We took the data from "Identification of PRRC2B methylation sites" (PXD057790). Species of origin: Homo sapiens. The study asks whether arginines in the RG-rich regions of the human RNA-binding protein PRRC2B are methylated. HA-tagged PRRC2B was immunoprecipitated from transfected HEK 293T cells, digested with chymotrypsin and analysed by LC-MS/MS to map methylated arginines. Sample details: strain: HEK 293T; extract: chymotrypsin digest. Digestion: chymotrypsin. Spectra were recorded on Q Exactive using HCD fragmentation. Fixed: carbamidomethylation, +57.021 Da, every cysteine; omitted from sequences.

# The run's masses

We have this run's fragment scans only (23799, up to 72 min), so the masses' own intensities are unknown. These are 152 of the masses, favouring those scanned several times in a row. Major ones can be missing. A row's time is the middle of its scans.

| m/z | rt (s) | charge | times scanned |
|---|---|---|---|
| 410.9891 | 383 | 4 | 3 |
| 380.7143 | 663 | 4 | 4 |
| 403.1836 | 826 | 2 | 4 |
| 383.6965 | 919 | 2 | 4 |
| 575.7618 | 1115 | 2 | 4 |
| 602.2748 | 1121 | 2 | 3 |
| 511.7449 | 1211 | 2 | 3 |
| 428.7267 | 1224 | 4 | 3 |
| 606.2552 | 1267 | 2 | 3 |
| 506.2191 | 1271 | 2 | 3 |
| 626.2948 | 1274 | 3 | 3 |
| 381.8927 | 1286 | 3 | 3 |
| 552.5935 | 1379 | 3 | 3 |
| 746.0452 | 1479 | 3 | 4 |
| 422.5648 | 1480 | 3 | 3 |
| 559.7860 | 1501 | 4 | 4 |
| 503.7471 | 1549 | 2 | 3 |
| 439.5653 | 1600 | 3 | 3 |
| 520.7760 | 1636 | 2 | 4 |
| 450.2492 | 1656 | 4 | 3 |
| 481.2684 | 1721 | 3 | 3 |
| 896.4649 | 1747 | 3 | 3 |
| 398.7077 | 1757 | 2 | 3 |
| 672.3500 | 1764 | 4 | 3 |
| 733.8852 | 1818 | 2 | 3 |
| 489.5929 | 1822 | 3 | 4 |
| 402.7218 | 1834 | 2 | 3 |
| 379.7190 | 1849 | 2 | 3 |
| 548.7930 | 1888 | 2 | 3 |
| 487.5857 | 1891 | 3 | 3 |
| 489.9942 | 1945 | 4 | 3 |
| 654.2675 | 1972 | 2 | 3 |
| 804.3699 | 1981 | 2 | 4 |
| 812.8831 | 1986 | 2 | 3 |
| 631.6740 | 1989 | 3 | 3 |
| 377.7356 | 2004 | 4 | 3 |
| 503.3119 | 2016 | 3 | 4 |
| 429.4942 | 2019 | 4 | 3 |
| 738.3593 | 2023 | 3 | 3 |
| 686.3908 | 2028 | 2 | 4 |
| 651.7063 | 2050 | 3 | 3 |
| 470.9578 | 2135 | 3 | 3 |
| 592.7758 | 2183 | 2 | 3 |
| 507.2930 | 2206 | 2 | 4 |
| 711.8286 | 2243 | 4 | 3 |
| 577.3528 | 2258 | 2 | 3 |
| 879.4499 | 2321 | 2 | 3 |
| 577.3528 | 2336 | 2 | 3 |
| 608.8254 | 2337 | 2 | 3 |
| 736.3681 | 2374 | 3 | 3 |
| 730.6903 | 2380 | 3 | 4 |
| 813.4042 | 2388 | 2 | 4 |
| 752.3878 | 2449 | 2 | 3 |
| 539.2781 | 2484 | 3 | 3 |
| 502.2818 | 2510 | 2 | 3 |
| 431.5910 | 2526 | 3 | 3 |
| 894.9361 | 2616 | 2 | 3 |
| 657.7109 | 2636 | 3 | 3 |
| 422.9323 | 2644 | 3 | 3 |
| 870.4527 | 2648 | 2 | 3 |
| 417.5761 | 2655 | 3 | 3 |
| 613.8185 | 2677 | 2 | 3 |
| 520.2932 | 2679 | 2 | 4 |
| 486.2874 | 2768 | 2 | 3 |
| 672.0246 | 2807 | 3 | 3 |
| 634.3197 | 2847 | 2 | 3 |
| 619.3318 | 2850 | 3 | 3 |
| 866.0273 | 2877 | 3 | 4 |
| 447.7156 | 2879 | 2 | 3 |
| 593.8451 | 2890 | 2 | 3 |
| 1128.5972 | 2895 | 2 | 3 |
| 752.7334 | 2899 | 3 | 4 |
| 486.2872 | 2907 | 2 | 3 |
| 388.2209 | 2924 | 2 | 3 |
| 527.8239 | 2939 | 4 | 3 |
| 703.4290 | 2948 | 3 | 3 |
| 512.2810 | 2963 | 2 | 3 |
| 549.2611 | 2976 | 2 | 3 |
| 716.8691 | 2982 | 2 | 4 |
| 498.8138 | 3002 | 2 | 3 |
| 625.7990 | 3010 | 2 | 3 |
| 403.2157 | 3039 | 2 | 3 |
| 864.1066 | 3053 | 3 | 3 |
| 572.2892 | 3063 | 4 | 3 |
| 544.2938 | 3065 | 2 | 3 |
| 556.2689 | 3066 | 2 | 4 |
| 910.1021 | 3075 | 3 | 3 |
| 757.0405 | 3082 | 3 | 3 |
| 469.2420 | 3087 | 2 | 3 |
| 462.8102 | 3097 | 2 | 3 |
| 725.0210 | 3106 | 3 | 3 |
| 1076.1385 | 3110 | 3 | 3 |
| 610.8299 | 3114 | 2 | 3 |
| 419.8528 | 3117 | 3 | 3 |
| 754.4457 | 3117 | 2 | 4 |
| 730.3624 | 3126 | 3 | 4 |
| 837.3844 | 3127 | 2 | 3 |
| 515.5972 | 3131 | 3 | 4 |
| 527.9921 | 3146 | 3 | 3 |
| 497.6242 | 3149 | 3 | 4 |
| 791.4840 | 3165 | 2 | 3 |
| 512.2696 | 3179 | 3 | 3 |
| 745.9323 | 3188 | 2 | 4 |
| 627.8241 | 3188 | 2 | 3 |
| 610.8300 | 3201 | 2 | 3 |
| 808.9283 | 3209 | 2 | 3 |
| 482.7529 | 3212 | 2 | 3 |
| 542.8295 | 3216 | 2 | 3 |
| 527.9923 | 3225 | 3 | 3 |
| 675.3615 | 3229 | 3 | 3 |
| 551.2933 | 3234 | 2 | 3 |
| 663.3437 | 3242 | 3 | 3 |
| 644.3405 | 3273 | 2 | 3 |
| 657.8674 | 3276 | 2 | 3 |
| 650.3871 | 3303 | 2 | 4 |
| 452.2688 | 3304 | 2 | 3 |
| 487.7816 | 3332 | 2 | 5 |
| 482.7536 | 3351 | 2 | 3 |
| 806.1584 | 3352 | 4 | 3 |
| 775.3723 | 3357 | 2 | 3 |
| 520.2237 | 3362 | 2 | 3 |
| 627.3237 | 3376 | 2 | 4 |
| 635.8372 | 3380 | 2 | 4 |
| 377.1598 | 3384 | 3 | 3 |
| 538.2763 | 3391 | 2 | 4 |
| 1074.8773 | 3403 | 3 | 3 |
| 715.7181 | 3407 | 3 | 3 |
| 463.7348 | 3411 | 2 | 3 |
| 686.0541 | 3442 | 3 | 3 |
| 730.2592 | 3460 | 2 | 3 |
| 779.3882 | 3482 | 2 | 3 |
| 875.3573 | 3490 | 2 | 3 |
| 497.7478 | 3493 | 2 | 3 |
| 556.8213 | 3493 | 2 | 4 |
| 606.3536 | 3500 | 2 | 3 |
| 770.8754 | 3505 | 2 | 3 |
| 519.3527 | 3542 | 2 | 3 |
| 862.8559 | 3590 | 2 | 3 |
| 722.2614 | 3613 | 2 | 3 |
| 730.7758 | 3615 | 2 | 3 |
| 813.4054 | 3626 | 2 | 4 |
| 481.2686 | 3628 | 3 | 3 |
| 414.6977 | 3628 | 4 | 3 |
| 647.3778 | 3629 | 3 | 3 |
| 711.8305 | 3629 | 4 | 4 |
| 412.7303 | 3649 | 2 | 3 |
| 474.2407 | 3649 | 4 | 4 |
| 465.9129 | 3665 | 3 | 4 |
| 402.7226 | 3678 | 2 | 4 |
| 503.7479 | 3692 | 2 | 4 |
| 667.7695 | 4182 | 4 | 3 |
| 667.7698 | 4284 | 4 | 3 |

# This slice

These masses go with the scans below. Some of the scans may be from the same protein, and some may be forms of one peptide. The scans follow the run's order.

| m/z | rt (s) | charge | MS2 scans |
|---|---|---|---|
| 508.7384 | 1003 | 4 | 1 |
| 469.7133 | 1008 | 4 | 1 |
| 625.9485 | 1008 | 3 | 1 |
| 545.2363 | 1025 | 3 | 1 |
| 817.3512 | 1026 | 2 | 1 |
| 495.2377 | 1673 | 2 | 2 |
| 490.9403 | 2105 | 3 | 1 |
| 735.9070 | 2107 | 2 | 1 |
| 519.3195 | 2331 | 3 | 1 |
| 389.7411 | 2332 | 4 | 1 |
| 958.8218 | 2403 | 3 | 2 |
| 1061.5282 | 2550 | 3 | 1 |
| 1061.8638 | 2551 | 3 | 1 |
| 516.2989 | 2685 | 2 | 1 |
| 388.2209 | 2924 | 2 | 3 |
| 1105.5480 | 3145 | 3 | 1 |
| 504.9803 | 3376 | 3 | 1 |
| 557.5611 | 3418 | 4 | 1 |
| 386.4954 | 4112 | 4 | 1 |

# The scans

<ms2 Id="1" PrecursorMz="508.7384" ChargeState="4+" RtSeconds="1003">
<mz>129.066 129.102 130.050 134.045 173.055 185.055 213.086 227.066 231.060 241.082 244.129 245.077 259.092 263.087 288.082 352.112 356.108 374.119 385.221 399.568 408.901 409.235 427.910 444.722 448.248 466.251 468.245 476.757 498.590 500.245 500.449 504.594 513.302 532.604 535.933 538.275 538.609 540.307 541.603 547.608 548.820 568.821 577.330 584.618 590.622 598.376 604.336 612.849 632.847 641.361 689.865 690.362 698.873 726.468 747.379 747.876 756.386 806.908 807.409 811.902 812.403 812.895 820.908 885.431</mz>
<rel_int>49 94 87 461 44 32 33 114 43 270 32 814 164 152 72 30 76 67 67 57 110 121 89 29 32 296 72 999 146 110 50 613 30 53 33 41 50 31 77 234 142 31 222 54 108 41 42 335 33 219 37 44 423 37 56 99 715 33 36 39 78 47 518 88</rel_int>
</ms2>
Peak assignments:
134.045: y_1
263.087: y_2
598.376: b_5
726.468: b_6
513.302: b_10++
548.820: b_11++
577.330: b_12++
385.221: b_12+++
612.849: b_13++
408.901: b_13+++
641.361: b_14++
427.910: b_14+++
698.873: b_15++
466.251: b_15+++
756.386: b_16++
504.594: b_16+++
820.908: b_17++
547.608: b_17+++
885.431: b_18++
590.622: b_18+++
245.077: y_2-H2O
374.119: y_3-H2O
540.307: b_11-NH3++
568.821: b_12-NH3++
604.336: b_13-NH3++
632.847: b_14-NH3++
689.865: b_15-H2O++
690.362: b_15-NH3++
747.379: b_16-H2O++
747.876: b_16-NH3++
811.902: b_17-H2O++
129.066: int GA
173.055: int GD
231.060: int DD
241.082: int EE-H2O
259.092: int EE
288.082: int GDD
409.235: b_13+++ 13C
Rank 1: RKNAKKGQGGAGAGDDEEED (0.99)
Source protein: Small ribosomal subunit protein uS4 (RPS9, P46781)

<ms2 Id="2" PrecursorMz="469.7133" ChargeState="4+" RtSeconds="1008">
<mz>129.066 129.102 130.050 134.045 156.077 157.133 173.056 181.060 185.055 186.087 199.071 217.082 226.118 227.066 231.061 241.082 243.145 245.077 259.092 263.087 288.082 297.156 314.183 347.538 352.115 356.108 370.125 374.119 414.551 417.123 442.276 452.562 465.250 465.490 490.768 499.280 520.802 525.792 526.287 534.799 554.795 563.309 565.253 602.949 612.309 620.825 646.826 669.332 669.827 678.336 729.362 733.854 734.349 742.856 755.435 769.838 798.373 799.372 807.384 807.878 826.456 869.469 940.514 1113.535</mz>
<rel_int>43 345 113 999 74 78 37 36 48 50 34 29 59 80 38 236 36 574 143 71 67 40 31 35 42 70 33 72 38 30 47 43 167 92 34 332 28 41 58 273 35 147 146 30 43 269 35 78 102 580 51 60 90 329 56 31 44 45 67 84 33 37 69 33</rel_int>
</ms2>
Compared with scan 1, this peptide measures about 156.10 Da lighter. Recurring here: scan 1's y_1 and y_2. Shifted by that mass, divided by the ion's charge: that scan's b_5 to 442.276 (b_4 here), b_12++ to 499.280 (b_11++ here), b_13++ to 534.799 (b_12++ here), b_14++ to 563.309 (b_13++ here), b_15++ to 620.825 (b_14++ here).
Peak assignments:
134.045: y_1
263.087: y_2
243.145: b_2
314.183: b_3
442.276: b_4
499.280: b_11++
534.799: b_12++
563.309: b_13++
620.825: b_14++
678.336: b_15++
452.562: b_15+++
742.856: b_16++
807.384: b_17++
245.077: y_2-H2O
374.119: y_3-H2O
226.118: b_2-NH3
297.156: b_3-NH3
490.768: b_11-NH3++
525.792: b_12-H2O++
526.287: b_12-NH3++
554.795: b_13-NH3++
612.309: b_14-NH3++
669.332: b_15-H2O++
669.827: b_15-NH3++
733.854: b_16-H2O++
734.349: b_16-NH3++
798.373: b_17-H2O++
129.066: int GA
173.056: int GD
186.087: int NA
231.061: int DD
241.082: int EE-H2O
259.092: int EE
288.082: int GDD
417.123: int GDDE
Rank 1: KNAKKGQGGAGAGDDEEED (0.99)
Source protein: Small ribosomal subunit protein uS4 (RPS9, P46781)

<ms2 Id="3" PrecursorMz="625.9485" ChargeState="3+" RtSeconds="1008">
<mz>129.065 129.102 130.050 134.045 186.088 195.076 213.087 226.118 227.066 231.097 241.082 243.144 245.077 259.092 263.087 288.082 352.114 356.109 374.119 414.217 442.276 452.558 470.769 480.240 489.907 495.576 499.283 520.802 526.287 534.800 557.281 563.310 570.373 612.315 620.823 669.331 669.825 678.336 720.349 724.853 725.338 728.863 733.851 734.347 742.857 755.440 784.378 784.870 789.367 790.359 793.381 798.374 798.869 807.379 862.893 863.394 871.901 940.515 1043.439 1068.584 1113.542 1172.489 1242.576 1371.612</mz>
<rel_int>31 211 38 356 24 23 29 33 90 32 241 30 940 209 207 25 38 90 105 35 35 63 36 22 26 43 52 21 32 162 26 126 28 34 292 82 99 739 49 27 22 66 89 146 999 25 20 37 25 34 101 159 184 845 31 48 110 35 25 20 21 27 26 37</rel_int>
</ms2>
The same neutral mass as scan 2, in a different charge state and at about the same time. Shared peaks include scan 2's b_12++, b_13++, b_14++, b_15++, b_16++, b_17++, y_1 and y_2.
Peak assignments:
134.045: y_1
263.087: y_2
243.144: b_2
442.276: b_4
570.373: b_5
470.769: b_10++
499.283: b_11++
1068.584: b_12
534.800: b_12++
563.310: b_13++
620.823: b_14++
678.336: b_15++
742.857: b_16++
807.379: b_17++
871.901: b_18++
245.077: y_2-H2O
374.119: y_3-H2O
226.118: b_2-NH3
526.287: b_12-NH3++
612.315: b_14-NH3++
669.331: b_15-H2O++
669.825: b_15-NH3++
733.851: b_16-H2O++
734.347: b_16-NH3++
798.374: b_17-H2O++
798.869: b_17-NH3++
862.893: b_18-H2O++
863.394: b_18-NH3++
129.065: int GA
186.088: int NA
231.097: int EE-CO
241.082: int EE-H2O
259.092: int EE
288.082: int GDD
Rank 1: KNAKKGQGGAGAGDDEEED (0.99)
Source protein: Small ribosomal subunit protein uS4 (RPS9, P46781)

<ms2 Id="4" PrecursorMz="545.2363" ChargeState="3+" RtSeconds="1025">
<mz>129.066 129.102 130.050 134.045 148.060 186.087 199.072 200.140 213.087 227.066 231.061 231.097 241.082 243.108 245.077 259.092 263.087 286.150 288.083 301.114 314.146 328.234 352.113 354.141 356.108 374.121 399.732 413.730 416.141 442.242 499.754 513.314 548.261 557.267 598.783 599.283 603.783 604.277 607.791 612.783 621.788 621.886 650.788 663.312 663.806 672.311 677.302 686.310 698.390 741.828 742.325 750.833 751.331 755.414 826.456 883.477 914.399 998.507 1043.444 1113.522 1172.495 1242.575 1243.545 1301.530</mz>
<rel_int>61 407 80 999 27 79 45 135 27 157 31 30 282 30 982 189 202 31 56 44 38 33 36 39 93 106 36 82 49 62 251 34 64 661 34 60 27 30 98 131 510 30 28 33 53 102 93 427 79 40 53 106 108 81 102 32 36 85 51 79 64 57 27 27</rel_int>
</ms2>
Compared with scan 3, this peptide measures about 242.14 Da lighter. Shared peaks include scan 3's y_1 and y_2. Shifted by that mass, divided by the ion's charge: scan 3's b_4 to 200.140 (b_2 here), b_5 to 328.234 (b_3 here), b_12 to 826.456 (b_10 here), b_12++ to 413.730 (b_10++ here), b_13++ to 442.242 (b_11++ here).
Peak assignments:
134.045: y_1
263.087: y_2
200.140: b_2
328.234: b_3
513.314: b_5
698.390: b_8
755.414: b_9
826.456: b_10
413.730: b_10++
883.477: b_11
442.242: b_11++
998.507: b_12
499.754: b_12++
1113.522: b_13
557.267: b_13++
1242.575: b_14
621.788: b_14++
686.310: b_15++
750.833: b_16++
245.077: y_2-H2O
374.121: y_3-H2O
548.261: b_13-H2O++
612.783: b_14-H2O++
677.302: b_15-H2O++
741.828: b_16-H2O++
742.325: b_16-NH3++
129.066: int GA
186.087: int GQ
231.061: int DD
231.097: int EE-CO
241.082: int EE-H2O
243.108: int GQG
259.092: int EE
288.083: int GDD
301.114: int GAGD
314.146: int QGGA
751.331: b_16++ 13C
Rank 1: AKKGQGGAGAGDDEEED (0.99)
Source protein: Small ribosomal subunit protein uS4 (RPS9, P46781)

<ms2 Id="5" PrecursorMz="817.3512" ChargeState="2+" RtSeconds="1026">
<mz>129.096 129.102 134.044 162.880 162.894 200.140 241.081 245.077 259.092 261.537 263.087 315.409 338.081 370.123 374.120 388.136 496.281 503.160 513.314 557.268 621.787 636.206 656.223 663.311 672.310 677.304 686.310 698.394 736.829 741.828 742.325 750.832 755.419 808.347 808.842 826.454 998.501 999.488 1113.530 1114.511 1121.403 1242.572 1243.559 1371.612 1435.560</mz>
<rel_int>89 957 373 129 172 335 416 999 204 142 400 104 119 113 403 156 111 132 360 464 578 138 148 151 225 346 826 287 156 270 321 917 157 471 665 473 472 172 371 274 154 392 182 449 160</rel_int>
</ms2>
Same neutral mass as scan 4, in a different charge state and at about the same time. Recurring here: that scan's b_13, b_13++, b_14, b_14++, b_15++, b_16++, y_1 and y_2.
Peak assignments:
134.044: y_1
263.087: y_2
636.206: y_5
200.140: b_2
513.314: b_5
698.394: b_8
755.419: b_9
826.454: b_10
998.501: b_12
1113.530: b_13
557.268: b_13++
1242.572: b_14
621.787: b_14++
1371.612: b_15
686.310: b_15++
750.832: b_16++
245.077: y_2-H2O
374.120: y_3-H2O
503.160: y_4-H2O
677.304: b_15-H2O++
741.828: b_16-H2O++
742.325: b_16-NH3++
808.347: prec-H2O++
808.842: prec-NH3++
241.081: int EE-H2O
259.092: int EE
370.123: int EEE-H2O
388.136: int EEE
Rank 1: AKKGQGGAGAGDDEEED (0.99)
Source protein: Small ribosomal subunit protein uS4 (RPS9, P46781)

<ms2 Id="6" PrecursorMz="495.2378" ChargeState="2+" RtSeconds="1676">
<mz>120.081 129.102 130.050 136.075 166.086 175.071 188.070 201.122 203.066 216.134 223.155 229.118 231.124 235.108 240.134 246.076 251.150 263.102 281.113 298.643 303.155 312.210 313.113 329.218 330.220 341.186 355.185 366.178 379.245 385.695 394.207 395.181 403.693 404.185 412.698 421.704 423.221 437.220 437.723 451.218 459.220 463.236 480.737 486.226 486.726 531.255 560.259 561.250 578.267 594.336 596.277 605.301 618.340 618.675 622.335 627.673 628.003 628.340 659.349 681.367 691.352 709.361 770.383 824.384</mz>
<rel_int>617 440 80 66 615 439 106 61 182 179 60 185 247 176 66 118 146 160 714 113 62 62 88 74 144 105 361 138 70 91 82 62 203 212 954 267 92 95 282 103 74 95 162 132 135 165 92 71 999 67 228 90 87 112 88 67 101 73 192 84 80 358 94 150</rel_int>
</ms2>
Peak assignments:
166.086: y_1
281.113: y_2
531.255: y_4
659.349: y_5
394.207: y_6++
437.723: y_7++
203.066: b_2
459.220: b_4
596.277: b_5
298.643: b_5++
709.361: b_6
355.185: b_6++
824.384: b_7
412.698: b_7++
263.102: y_2-H2O
770.383: y_6-NH3
385.695: y_6-NH3++
313.113: b_3-H2O
578.267: b_5-H2O
691.352: b_6-H2O
403.693: b_7-H2O++
404.185: b_7-NH3++
175.071: a_2
681.367: a_6
486.726: prec-NH3++
201.122: int ID-CO
223.155: int HI-CO
229.118: int ID
251.150: int HI
366.178: int HID
379.245: int KHI
120.081: immonium F
Rank 1: DSQKHIDF (0.99)
Source protein: Small ribosomal subunit protein uS4 (RPS9, P46781)

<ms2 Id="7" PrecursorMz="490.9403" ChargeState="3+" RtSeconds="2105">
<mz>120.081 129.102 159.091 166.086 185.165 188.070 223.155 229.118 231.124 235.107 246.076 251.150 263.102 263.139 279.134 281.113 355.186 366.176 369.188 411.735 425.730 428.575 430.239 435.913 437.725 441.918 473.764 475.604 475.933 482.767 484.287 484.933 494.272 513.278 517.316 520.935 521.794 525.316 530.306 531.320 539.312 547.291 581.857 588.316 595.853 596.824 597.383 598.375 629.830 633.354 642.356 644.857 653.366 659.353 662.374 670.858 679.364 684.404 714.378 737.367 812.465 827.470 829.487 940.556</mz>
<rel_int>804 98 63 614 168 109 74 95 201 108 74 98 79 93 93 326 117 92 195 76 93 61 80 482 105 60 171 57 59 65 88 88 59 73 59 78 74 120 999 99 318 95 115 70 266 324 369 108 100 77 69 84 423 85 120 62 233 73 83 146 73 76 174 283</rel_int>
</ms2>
Compared with scan 6, the neutral mass is about 481.34 Da heavier. Shared peaks include scan 6's y_1, y_2, y_5 and y_7++. Moved by the same mass, divided by the ion's charge: scan 6's b_2 to 684.404 (b_6 here), b_4 to 940.556 (b_8 here), b_5++ to 539.312 (b_9++ here), b_6++ to 595.853 (b_10++ here), b_7++ to 653.366 (b_11++ here).
Peak assignments:
166.086: y_1
281.113: y_2
659.353: y_5
437.725: y_7++
629.830: y_10++
679.364: y_11++
684.404: b_6
812.465: b_7
940.556: b_8
539.312: b_9++
595.853: b_10++
653.366: b_11++
263.102: y_2-H2O
670.858: y_11-NH3++
530.306: b_9-H2O++
644.857: b_11-NH3++
185.165: a_2
484.933: prec-H2O+++
223.155: int HI-CO
229.118: int LD
251.150: int HI
366.176: int HID
484.287: int VRLD
494.272: int KHID
120.081: immonium F
Rank 1: IVRLDSQKHIDF (0.99)
Source protein: Small ribosomal subunit protein uS4 (RPS9, P46781)

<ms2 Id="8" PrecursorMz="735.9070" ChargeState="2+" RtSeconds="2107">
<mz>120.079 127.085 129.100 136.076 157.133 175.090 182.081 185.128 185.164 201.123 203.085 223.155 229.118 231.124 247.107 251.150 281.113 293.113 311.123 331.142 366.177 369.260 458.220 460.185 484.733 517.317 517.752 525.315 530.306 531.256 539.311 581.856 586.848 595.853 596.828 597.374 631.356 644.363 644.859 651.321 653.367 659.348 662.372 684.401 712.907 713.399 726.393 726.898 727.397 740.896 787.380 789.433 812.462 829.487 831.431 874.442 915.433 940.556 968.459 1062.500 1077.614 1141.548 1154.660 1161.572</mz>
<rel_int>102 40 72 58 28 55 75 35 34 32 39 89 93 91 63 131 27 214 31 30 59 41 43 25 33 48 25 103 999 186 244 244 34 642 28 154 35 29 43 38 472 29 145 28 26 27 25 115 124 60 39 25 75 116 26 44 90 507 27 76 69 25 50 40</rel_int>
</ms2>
The same neutral mass as scan 7, at another charge and at about the same time. Shared peaks include scan 7's b_6, b_7, b_8, b_9++, b_10++, b_11++, y_2 and y_5.
Peak assignments:
281.113: y_2
531.256: y_4
659.348: y_5
874.442: y_7
369.260: b_3
597.374: b_5
684.401: b_6
812.462: b_7
940.556: b_8
1077.614: b_9
539.311: b_9++
595.853: b_10++
653.367: b_11++
530.306: b_9-H2O++
586.848: b_10-H2O++
644.363: b_11-H2O++
644.859: b_11-NH3++
185.164: a_2
726.898: prec-H2O++
727.397: prec-NH3++
201.123: int LD-CO
223.155: int HI-CO
229.118: int LD
251.150: int HI
366.177: int HID
120.079: immonium F
Rank 1: IVRLDSQKHIDF (0.99)
Source protein: Small ribosomal subunit protein uS4 (RPS9, P46781)

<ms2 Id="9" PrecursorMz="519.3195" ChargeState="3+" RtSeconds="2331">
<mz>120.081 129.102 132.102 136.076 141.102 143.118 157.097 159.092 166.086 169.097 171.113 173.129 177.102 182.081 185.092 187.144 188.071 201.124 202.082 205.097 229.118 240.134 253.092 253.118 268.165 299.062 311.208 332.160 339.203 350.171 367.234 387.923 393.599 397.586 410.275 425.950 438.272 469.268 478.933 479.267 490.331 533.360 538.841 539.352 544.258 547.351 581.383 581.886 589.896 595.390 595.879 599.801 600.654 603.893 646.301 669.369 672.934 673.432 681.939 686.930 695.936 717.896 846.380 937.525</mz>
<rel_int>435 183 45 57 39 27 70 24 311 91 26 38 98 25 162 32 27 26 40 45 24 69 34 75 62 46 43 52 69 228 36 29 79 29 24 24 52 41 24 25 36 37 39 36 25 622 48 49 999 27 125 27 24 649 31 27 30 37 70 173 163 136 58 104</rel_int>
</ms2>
Peak assignments:
166.086: y_1
253.118: y_2
350.171: y_3
490.331: b_8++
547.351: b_9++
603.893: b_10++
695.936: b_12++
332.160: y_3-H2O
538.841: b_9-NH3++
686.930: b_12-H2O++
157.097: int PS-CO
185.092: int PS
120.081: immonium F
Rank 1: IRVRKQVVNIPSF (0.90)
Source protein: Small ribosomal subunit protein uS4 (RPS9, P46781)

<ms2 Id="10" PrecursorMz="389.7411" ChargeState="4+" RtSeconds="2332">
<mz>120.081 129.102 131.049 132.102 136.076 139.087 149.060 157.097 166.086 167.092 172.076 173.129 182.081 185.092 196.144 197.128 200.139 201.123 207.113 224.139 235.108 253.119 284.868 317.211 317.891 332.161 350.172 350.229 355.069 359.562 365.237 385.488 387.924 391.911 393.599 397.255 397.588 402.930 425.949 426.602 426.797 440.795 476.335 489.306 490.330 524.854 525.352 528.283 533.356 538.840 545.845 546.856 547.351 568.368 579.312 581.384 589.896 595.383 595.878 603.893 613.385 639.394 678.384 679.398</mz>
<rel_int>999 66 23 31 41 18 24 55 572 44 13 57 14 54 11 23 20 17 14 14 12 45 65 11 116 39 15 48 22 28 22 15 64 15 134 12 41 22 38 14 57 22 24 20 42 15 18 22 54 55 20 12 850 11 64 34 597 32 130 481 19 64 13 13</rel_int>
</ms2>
The same neutral mass as scan 9, at another charge and at about the same time. Shared peaks include that scan's b_8++, b_9++, b_10++, y_1, y_2 and y_3.
Peak assignments:
166.086: y_1
253.119: y_2
350.172: y_3
440.795: b_7++
490.330: b_8++
547.351: b_9++
365.237: b_9+++
603.893: b_10++
402.930: b_10+++
235.108: y_2-H2O
332.161: y_3-H2O
538.840: b_9-NH3++
595.383: b_10-NH3++
385.488: prec-NH3++++
157.097: int PS-CO
185.092: int PS
120.081: immonium F
167.092: y_1 13C
Rank 1: IRVRKQVVNIPSF (0.99)
Source protein: Small ribosomal subunit protein uS4 (RPS9, P46781)

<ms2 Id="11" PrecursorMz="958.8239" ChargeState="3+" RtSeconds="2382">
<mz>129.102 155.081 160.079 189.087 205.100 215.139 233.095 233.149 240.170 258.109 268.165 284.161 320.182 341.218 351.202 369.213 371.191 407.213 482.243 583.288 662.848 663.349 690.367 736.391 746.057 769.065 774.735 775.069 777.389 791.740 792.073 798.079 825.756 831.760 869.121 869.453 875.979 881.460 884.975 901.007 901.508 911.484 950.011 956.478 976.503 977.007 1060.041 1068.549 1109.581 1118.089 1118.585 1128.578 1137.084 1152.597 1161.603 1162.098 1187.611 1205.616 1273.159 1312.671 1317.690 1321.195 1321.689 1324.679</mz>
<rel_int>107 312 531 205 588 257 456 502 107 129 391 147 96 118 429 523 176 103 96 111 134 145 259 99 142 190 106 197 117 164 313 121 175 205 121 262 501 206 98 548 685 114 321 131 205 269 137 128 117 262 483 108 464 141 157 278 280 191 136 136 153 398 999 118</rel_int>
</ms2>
Peak assignments:
233.149: y_2
320.182: y_3
407.213: y_4
690.367: y_7
777.389: y_8
1317.690: y_13
1137.084: y_23++
1187.611: y_24++
1321.195: y_27++
233.095: b_2
215.139: y_2-H2O
736.391: y_15-H2O++
1128.578: y_23-NH3++
482.243: b_5-H2O
583.288: b_6-H2O
205.100: a_2
268.165: int PGL
284.161: int PSV
369.213: int TPGL
371.191: int SPSV
1321.689: y_27++ 13C
Rank 1: MTPGLTPANSQASKATPKLDSSPSVSSTL isolated at M+1 (0.90)
Source protein: Isoform 3 of Treacle protein (TCOF1, Q13428-3) (or a close relative)

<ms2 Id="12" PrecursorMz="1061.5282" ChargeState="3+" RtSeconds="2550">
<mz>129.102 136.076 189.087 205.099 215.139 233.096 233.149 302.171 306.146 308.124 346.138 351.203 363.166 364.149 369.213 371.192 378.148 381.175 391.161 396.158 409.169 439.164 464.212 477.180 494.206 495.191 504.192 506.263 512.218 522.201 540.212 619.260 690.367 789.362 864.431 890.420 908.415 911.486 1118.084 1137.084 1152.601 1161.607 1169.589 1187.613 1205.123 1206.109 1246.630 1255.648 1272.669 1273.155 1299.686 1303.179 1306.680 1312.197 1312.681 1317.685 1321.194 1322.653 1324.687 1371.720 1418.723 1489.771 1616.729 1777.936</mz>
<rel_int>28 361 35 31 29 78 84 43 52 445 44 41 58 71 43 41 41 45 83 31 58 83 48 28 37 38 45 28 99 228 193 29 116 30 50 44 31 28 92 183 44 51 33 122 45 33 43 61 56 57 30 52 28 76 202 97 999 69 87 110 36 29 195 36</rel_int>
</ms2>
Peak assignments:
233.149: y_2
690.367: y_7
864.431: y_9
1317.685: y_13
1418.723: y_14
1489.771: y_15
1137.084: y_23++
1187.613: y_24++
1272.669: y_26++
1321.194: y_27++
1371.720: y_28++
308.124: b_3
439.164: b_4
540.212: b_5
908.415: b_9
215.139: y_2-H2O
302.171: y_3-H2O
1299.686: y_13-H2O
1312.197: y_27-H2O++
1312.681: y_27-NH3++
522.201: b_5-H2O
619.260: b_6-H2O
789.362: b_8-H2O
890.420: b_9-H2O
512.218: a_5
189.087: int ST
205.099: int MT-CO
233.096: int MT
369.213: int TPGL
371.192: int SPSV
378.148: int YMT-H2O
396.158: int YMT
136.076: immonium Y
Rank 1: SGYMTPGLTPANSQASKATPKLDSSPSVSSTL isolated at M+2 (0.90)
Source protein: Isoform 3 of Treacle protein (TCOF1, Q13428-3) (or a close relative)

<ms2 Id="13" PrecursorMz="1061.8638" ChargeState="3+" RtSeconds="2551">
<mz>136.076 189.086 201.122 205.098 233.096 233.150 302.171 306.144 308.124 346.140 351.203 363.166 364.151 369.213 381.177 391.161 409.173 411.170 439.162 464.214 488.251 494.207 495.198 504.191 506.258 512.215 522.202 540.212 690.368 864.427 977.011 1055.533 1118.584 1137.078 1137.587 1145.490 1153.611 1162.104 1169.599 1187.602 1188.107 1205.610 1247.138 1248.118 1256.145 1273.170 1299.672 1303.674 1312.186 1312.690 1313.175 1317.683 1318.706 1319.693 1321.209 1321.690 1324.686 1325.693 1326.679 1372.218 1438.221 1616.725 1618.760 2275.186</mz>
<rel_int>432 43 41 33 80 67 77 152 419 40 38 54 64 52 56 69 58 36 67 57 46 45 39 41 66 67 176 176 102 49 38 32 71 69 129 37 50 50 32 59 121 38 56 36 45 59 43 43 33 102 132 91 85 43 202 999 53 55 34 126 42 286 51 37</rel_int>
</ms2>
Peak assignments:
233.150: y_2
690.368: y_7
864.427: y_9
1317.683: y_13
1137.587: y_23++
1188.107: y_24++
1273.170: y_26++
1321.690: y_27++
1372.218: y_28++
308.124: b_3
439.162: b_4
540.212: b_5
302.171: y_3-H2O
1299.672: y_13-H2O
1312.690: y_27-H2O++
1313.175: y_27-NH3++
522.202: b_5-H2O
411.170: a_4
512.215: a_5
1055.533: prec-NH3+++
189.086: int ST
233.096: int MT
369.213: int TPGL
136.076: immonium Y
Rank 1: SGYMTPGLTPAN[+0.9840]SQASKATPKLDSSPSVSSTL isolated at M+2 (0.65) / SGYMTPGLTPANSQ[+0.9840]ASKATPKLDSSPSVSSTL isolated at M+2 (0.20) / SGYMTPGLTPANSQASKATPKLDSSPSVSSTL isolated at M+3 (0.05)
A deamidated peptide is hard to tell from a heavier isotope of the unmodified one.
Source protein: Isoform 3 of Treacle protein (TCOF1, Q13428-3) (or a close relative)

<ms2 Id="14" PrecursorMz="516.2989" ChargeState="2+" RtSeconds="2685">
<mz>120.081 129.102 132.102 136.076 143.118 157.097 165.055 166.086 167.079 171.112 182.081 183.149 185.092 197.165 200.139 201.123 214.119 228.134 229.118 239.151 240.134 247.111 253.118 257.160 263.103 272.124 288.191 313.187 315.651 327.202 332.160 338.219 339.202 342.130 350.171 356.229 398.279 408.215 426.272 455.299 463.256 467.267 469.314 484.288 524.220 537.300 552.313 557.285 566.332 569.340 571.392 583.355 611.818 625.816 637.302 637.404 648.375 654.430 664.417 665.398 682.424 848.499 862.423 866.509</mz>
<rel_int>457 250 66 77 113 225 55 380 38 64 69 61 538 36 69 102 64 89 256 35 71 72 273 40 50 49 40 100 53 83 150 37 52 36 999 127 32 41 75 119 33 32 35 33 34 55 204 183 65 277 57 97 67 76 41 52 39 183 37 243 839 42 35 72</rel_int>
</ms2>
Relative to scan 10, the neutral mass is about 524.35 Da lighter. The peaks in common include scan 10's y_1, y_2 and y_3.
Peak assignments:
166.086: y_1
253.118: y_2
350.171: y_3
463.256: y_4
257.160: b_2
356.229: b_3
455.299: b_4
569.340: b_5
682.424: b_6
866.509: b_8
332.160: y_3-H2O
239.151: b_2-H2O
240.134: b_2-NH3
338.219: b_3-H2O
339.202: b_3-NH3
552.313: b_5-NH3
664.417: b_6-H2O
665.398: b_6-NH3
848.499: b_8-H2O
654.430: a_6
157.097: int PS-CO
185.092: int PS
200.139: int QV-CO
214.119: int VN
228.134: int QV
313.187: int VVN
327.202: int QVV
426.272: int VVNI
120.081: immonium F
Rank 1: KQVVNIPSF (0.99)
Source protein: Small ribosomal subunit protein uS4 (RPS9, P46781)

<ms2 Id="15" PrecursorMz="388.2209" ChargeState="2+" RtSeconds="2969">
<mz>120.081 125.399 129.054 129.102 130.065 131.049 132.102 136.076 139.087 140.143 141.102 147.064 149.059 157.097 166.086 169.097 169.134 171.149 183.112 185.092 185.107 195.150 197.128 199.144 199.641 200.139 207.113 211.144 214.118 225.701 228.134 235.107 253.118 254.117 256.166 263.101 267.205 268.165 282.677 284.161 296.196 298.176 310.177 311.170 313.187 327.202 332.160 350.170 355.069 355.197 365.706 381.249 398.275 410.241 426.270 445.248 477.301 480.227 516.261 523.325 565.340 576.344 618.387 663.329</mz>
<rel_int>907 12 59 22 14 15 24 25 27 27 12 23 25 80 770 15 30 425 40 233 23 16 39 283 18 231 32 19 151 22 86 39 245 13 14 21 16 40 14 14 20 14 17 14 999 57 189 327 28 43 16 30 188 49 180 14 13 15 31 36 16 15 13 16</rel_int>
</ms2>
Relative to scan 14, this peptide measures about 256.16 Da lighter. The peaks in common include scan 14's y_1, y_2 and y_3. Moved by the same mass: that scan's b_4 to 199.144 (b_2 here), b_5 to 313.187 (b_3 here), b_6 to 426.270 (b_4 here).
Peak assignments:
166.086: y_1
253.118: y_2
350.170: y_3
199.144: b_2
313.187: b_3
426.270: b_4
523.325: b_5
235.107: y_2-H2O
332.160: y_3-H2O
445.248: y_4-H2O
171.149: a_2
398.275: a_4
157.097: int PS-CO
185.092: int PS
200.139: int NI-CO
211.144: int IP
214.118: int VN
228.134: int NI
298.176: int IPS
327.202: int VNI
120.081: immonium F
Rank 1: VVNIPSF (0.90) / VNVLPSF (0.10)
More than one peptide fits the precursor and some of the fragments.
Source protein: Small ribosomal subunit protein uS4 (RPS9, P46781)

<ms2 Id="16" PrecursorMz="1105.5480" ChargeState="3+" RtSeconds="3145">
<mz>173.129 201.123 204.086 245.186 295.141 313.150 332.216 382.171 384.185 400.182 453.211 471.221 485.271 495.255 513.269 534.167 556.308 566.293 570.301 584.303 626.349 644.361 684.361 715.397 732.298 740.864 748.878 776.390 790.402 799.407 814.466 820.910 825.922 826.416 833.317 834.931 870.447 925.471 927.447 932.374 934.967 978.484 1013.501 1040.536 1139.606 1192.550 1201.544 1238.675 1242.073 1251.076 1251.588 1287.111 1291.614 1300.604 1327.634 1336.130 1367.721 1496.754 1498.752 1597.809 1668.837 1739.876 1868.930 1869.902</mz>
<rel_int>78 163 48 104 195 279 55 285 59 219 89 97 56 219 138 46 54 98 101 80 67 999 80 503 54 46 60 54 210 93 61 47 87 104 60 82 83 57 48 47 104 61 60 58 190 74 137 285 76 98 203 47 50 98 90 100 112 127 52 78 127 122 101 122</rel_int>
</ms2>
Peak assignments:
245.186: y_2
332.216: y_3
644.361: y_6
715.397: y_7
814.466: y_8
925.471: b_9
1139.606: b_11
570.301: b_11++
1238.675: b_12
1367.721: b_13
684.361: b_13++
1496.754: b_14
748.878: b_14++
1597.809: b_15
799.407: b_15++
1668.837: b_16
834.931: b_16++
1739.876: b_17
870.447: b_17++
1868.930: b_18
934.967: b_18++
978.484: b_19++
1201.544: b_23++
1251.076: b_24++
1300.604: b_25++
1336.130: b_26++
626.349: y_6-H2O
790.402: b_15-H2O++
825.922: b_16-H2O++
826.416: b_16-NH3++
1192.550: b_23-H2O++
1242.073: b_24-H2O++
1291.614: b_25-H2O++
1327.634: b_26-NH3++
173.129: int SL-CO
201.123: int SL
295.141: int PSQ-H2O
313.150: int PSQ
384.185: int APSQ
400.182: int PSQS
513.269: int PSQSL
1251.588: b_24++ 13C
Rank 1: VGPTPSRTETLVEETAAESSEDDVVAPSQSLL (0.90)
Source protein: Isoform 3 of Treacle protein (TCOF1, Q13428-3)

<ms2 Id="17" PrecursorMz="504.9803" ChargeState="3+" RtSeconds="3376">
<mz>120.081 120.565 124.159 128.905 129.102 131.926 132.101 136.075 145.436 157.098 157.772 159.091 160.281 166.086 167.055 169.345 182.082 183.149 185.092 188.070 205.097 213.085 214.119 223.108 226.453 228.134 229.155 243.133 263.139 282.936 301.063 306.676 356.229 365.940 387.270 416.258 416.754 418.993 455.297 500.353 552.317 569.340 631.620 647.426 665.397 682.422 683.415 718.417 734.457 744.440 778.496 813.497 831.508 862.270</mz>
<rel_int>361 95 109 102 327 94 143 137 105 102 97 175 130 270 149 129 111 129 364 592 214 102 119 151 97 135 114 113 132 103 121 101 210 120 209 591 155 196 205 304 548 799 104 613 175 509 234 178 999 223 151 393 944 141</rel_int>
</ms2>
Relative to scan 14, this peptide measures about 481.34 Da heavier. Recurring here: scan 14's b_3, b_4, b_5 and b_6. Shifted by that mass: that scan's y_1 to 647.426 (y_5 here), y_2 to 734.457 (y_6 here), y_3 to 831.508 (y_7 here).
Peak assignments:
132.101: y_1
387.270: y_3
500.353: y_4
647.426: y_5
734.457: y_6
831.508: y_7
416.258: y_7++
356.229: b_3
455.297: b_4
569.340: b_5
682.422: b_6
813.497: y_7-H2O
120.081: b_2-H2O++
552.317: b_5-NH3
665.397: b_6-NH3
157.098: int PS-CO
185.092: int PS
214.119: int VN
228.134: int QV
Rank 1: KQVVNIPSFIVRL (0.99)
Source protein: Small ribosomal subunit protein uS4 (RPS9, P46781)

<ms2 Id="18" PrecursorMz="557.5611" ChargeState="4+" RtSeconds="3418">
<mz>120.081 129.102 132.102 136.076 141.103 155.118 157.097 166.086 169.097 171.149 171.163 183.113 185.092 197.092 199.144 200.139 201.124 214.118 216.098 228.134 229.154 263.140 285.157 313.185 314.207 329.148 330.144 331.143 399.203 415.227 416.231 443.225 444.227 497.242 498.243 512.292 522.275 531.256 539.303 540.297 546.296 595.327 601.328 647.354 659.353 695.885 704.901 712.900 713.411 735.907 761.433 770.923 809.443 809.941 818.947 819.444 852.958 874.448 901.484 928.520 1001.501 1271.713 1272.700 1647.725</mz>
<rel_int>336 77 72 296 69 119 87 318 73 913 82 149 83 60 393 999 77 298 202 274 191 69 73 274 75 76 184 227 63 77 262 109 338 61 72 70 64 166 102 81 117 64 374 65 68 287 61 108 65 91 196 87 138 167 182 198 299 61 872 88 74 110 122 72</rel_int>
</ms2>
Relative to scan 8, the neutral mass is about 756.42 Da heavier. Shared peaks include scan 8's y_4, y_5 and y_7.
Peak assignments:
166.086: y_1
531.256: y_4
659.353: y_5
263.140: y_6+++
874.448: y_7
735.907: y_12++
809.443: y_13++
852.958: y_14++
901.484: y_15++
601.328: y_15+++
199.144: b_2
313.185: b_3
171.149: a_2
120.081: immonium F
809.941: y_13++ 13C
Rank 1: VVNIPSFIVRLDSQKHIDF (0.99)
Source protein: Small ribosomal subunit protein uS4 (RPS9, P46781)

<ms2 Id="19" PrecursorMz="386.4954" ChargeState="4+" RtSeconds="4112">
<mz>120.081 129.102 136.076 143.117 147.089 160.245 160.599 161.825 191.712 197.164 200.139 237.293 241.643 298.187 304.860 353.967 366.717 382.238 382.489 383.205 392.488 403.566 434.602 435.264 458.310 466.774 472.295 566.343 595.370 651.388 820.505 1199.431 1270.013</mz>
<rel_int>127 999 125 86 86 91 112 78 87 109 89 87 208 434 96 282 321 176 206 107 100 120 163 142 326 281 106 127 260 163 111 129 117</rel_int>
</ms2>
Peak assignments:
458.310: y_4
595.370: y_5
298.187: y_5++
366.717: y_6++
466.774: y_8++
566.343: y_10++
651.388: y_12++
434.602: y_12+++
472.295: y_13+++
382.238: prec-NH3++++
382.489: prec-NH3++++ 13C
Rank 1: KLGLAKSIHHARVL (0.99)
Source protein: Small ribosomal subunit protein uS4 (RPS9, P46781)

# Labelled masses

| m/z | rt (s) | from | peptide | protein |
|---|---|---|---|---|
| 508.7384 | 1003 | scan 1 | RKNAKKGQGGAGAGDDEEED | RPS9 |
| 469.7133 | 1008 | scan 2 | KNAKKGQGGAGAGDDEEED | RPS9 |
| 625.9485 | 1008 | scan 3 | KNAKKGQGGAGAGDDEEED | RPS9 |
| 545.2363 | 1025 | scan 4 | AKKGQGGAGAGDDEEED | RPS9 |
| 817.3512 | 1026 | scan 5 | AKKGQGGAGAGDDEEED | RPS9 |
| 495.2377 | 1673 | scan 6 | DSQKHIDF | RPS9 |
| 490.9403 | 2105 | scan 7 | IVRLDSQKHIDF | RPS9 |
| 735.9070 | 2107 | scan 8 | IVRLDSQKHIDF | RPS9 |
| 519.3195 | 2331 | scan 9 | IRVRKQVVNIPSF | RPS9 |
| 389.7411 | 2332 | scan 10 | IRVRKQVVNIPSF | RPS9 |
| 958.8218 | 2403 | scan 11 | MTPGLTPANSQASKATPKLDSSPSVSSTL isolated at M+1 | TCOF1 (or a close relative) |
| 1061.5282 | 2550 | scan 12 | SGYMTPGLTPANSQASKATPKLDSSPSVSSTL isolated at M+2 | TCOF1 (or a close relative) |
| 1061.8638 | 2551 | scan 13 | SGYMTPGLTPAN[+0.9840]SQASKATPKLDSSPSVSSTL isolated at M+2 (uncertain) | TCOF1 (or a close relative) |
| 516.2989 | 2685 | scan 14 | KQVVNIPSF | RPS9 |
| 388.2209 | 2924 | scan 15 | VVNIPSF | RPS9 |
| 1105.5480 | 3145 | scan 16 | VGPTPSRTETLVEETAAESSEDDVVAPSQSLL | TCOF1 |
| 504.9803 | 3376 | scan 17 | KQVVNIPSFIVRL | RPS9 |
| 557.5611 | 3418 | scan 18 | VVNIPSFIVRLDSQKHIDF | RPS9 |
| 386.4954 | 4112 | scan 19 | KLGLAKSIHHARVL | RPS9 |

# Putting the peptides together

- Scans 1, 2, 3, 4, 5, 6, 7, 8, 9, 10, 14, 15, 17, 18 and 19: 11 peptides of Small ribosomal subunit protein uS4 (RPS9, P46781). These scans cover residues 116-129, 135-159 and 175-194 of its 194 residues.
- Scans 11, 12, 13 and 16: 3 peptides of Isoform 3 of Treacle protein (TCOF1, Q13428-3). These scans cover residues 1173-1236 of its 1489 residues. 2 of the peptides could also come from a close relative.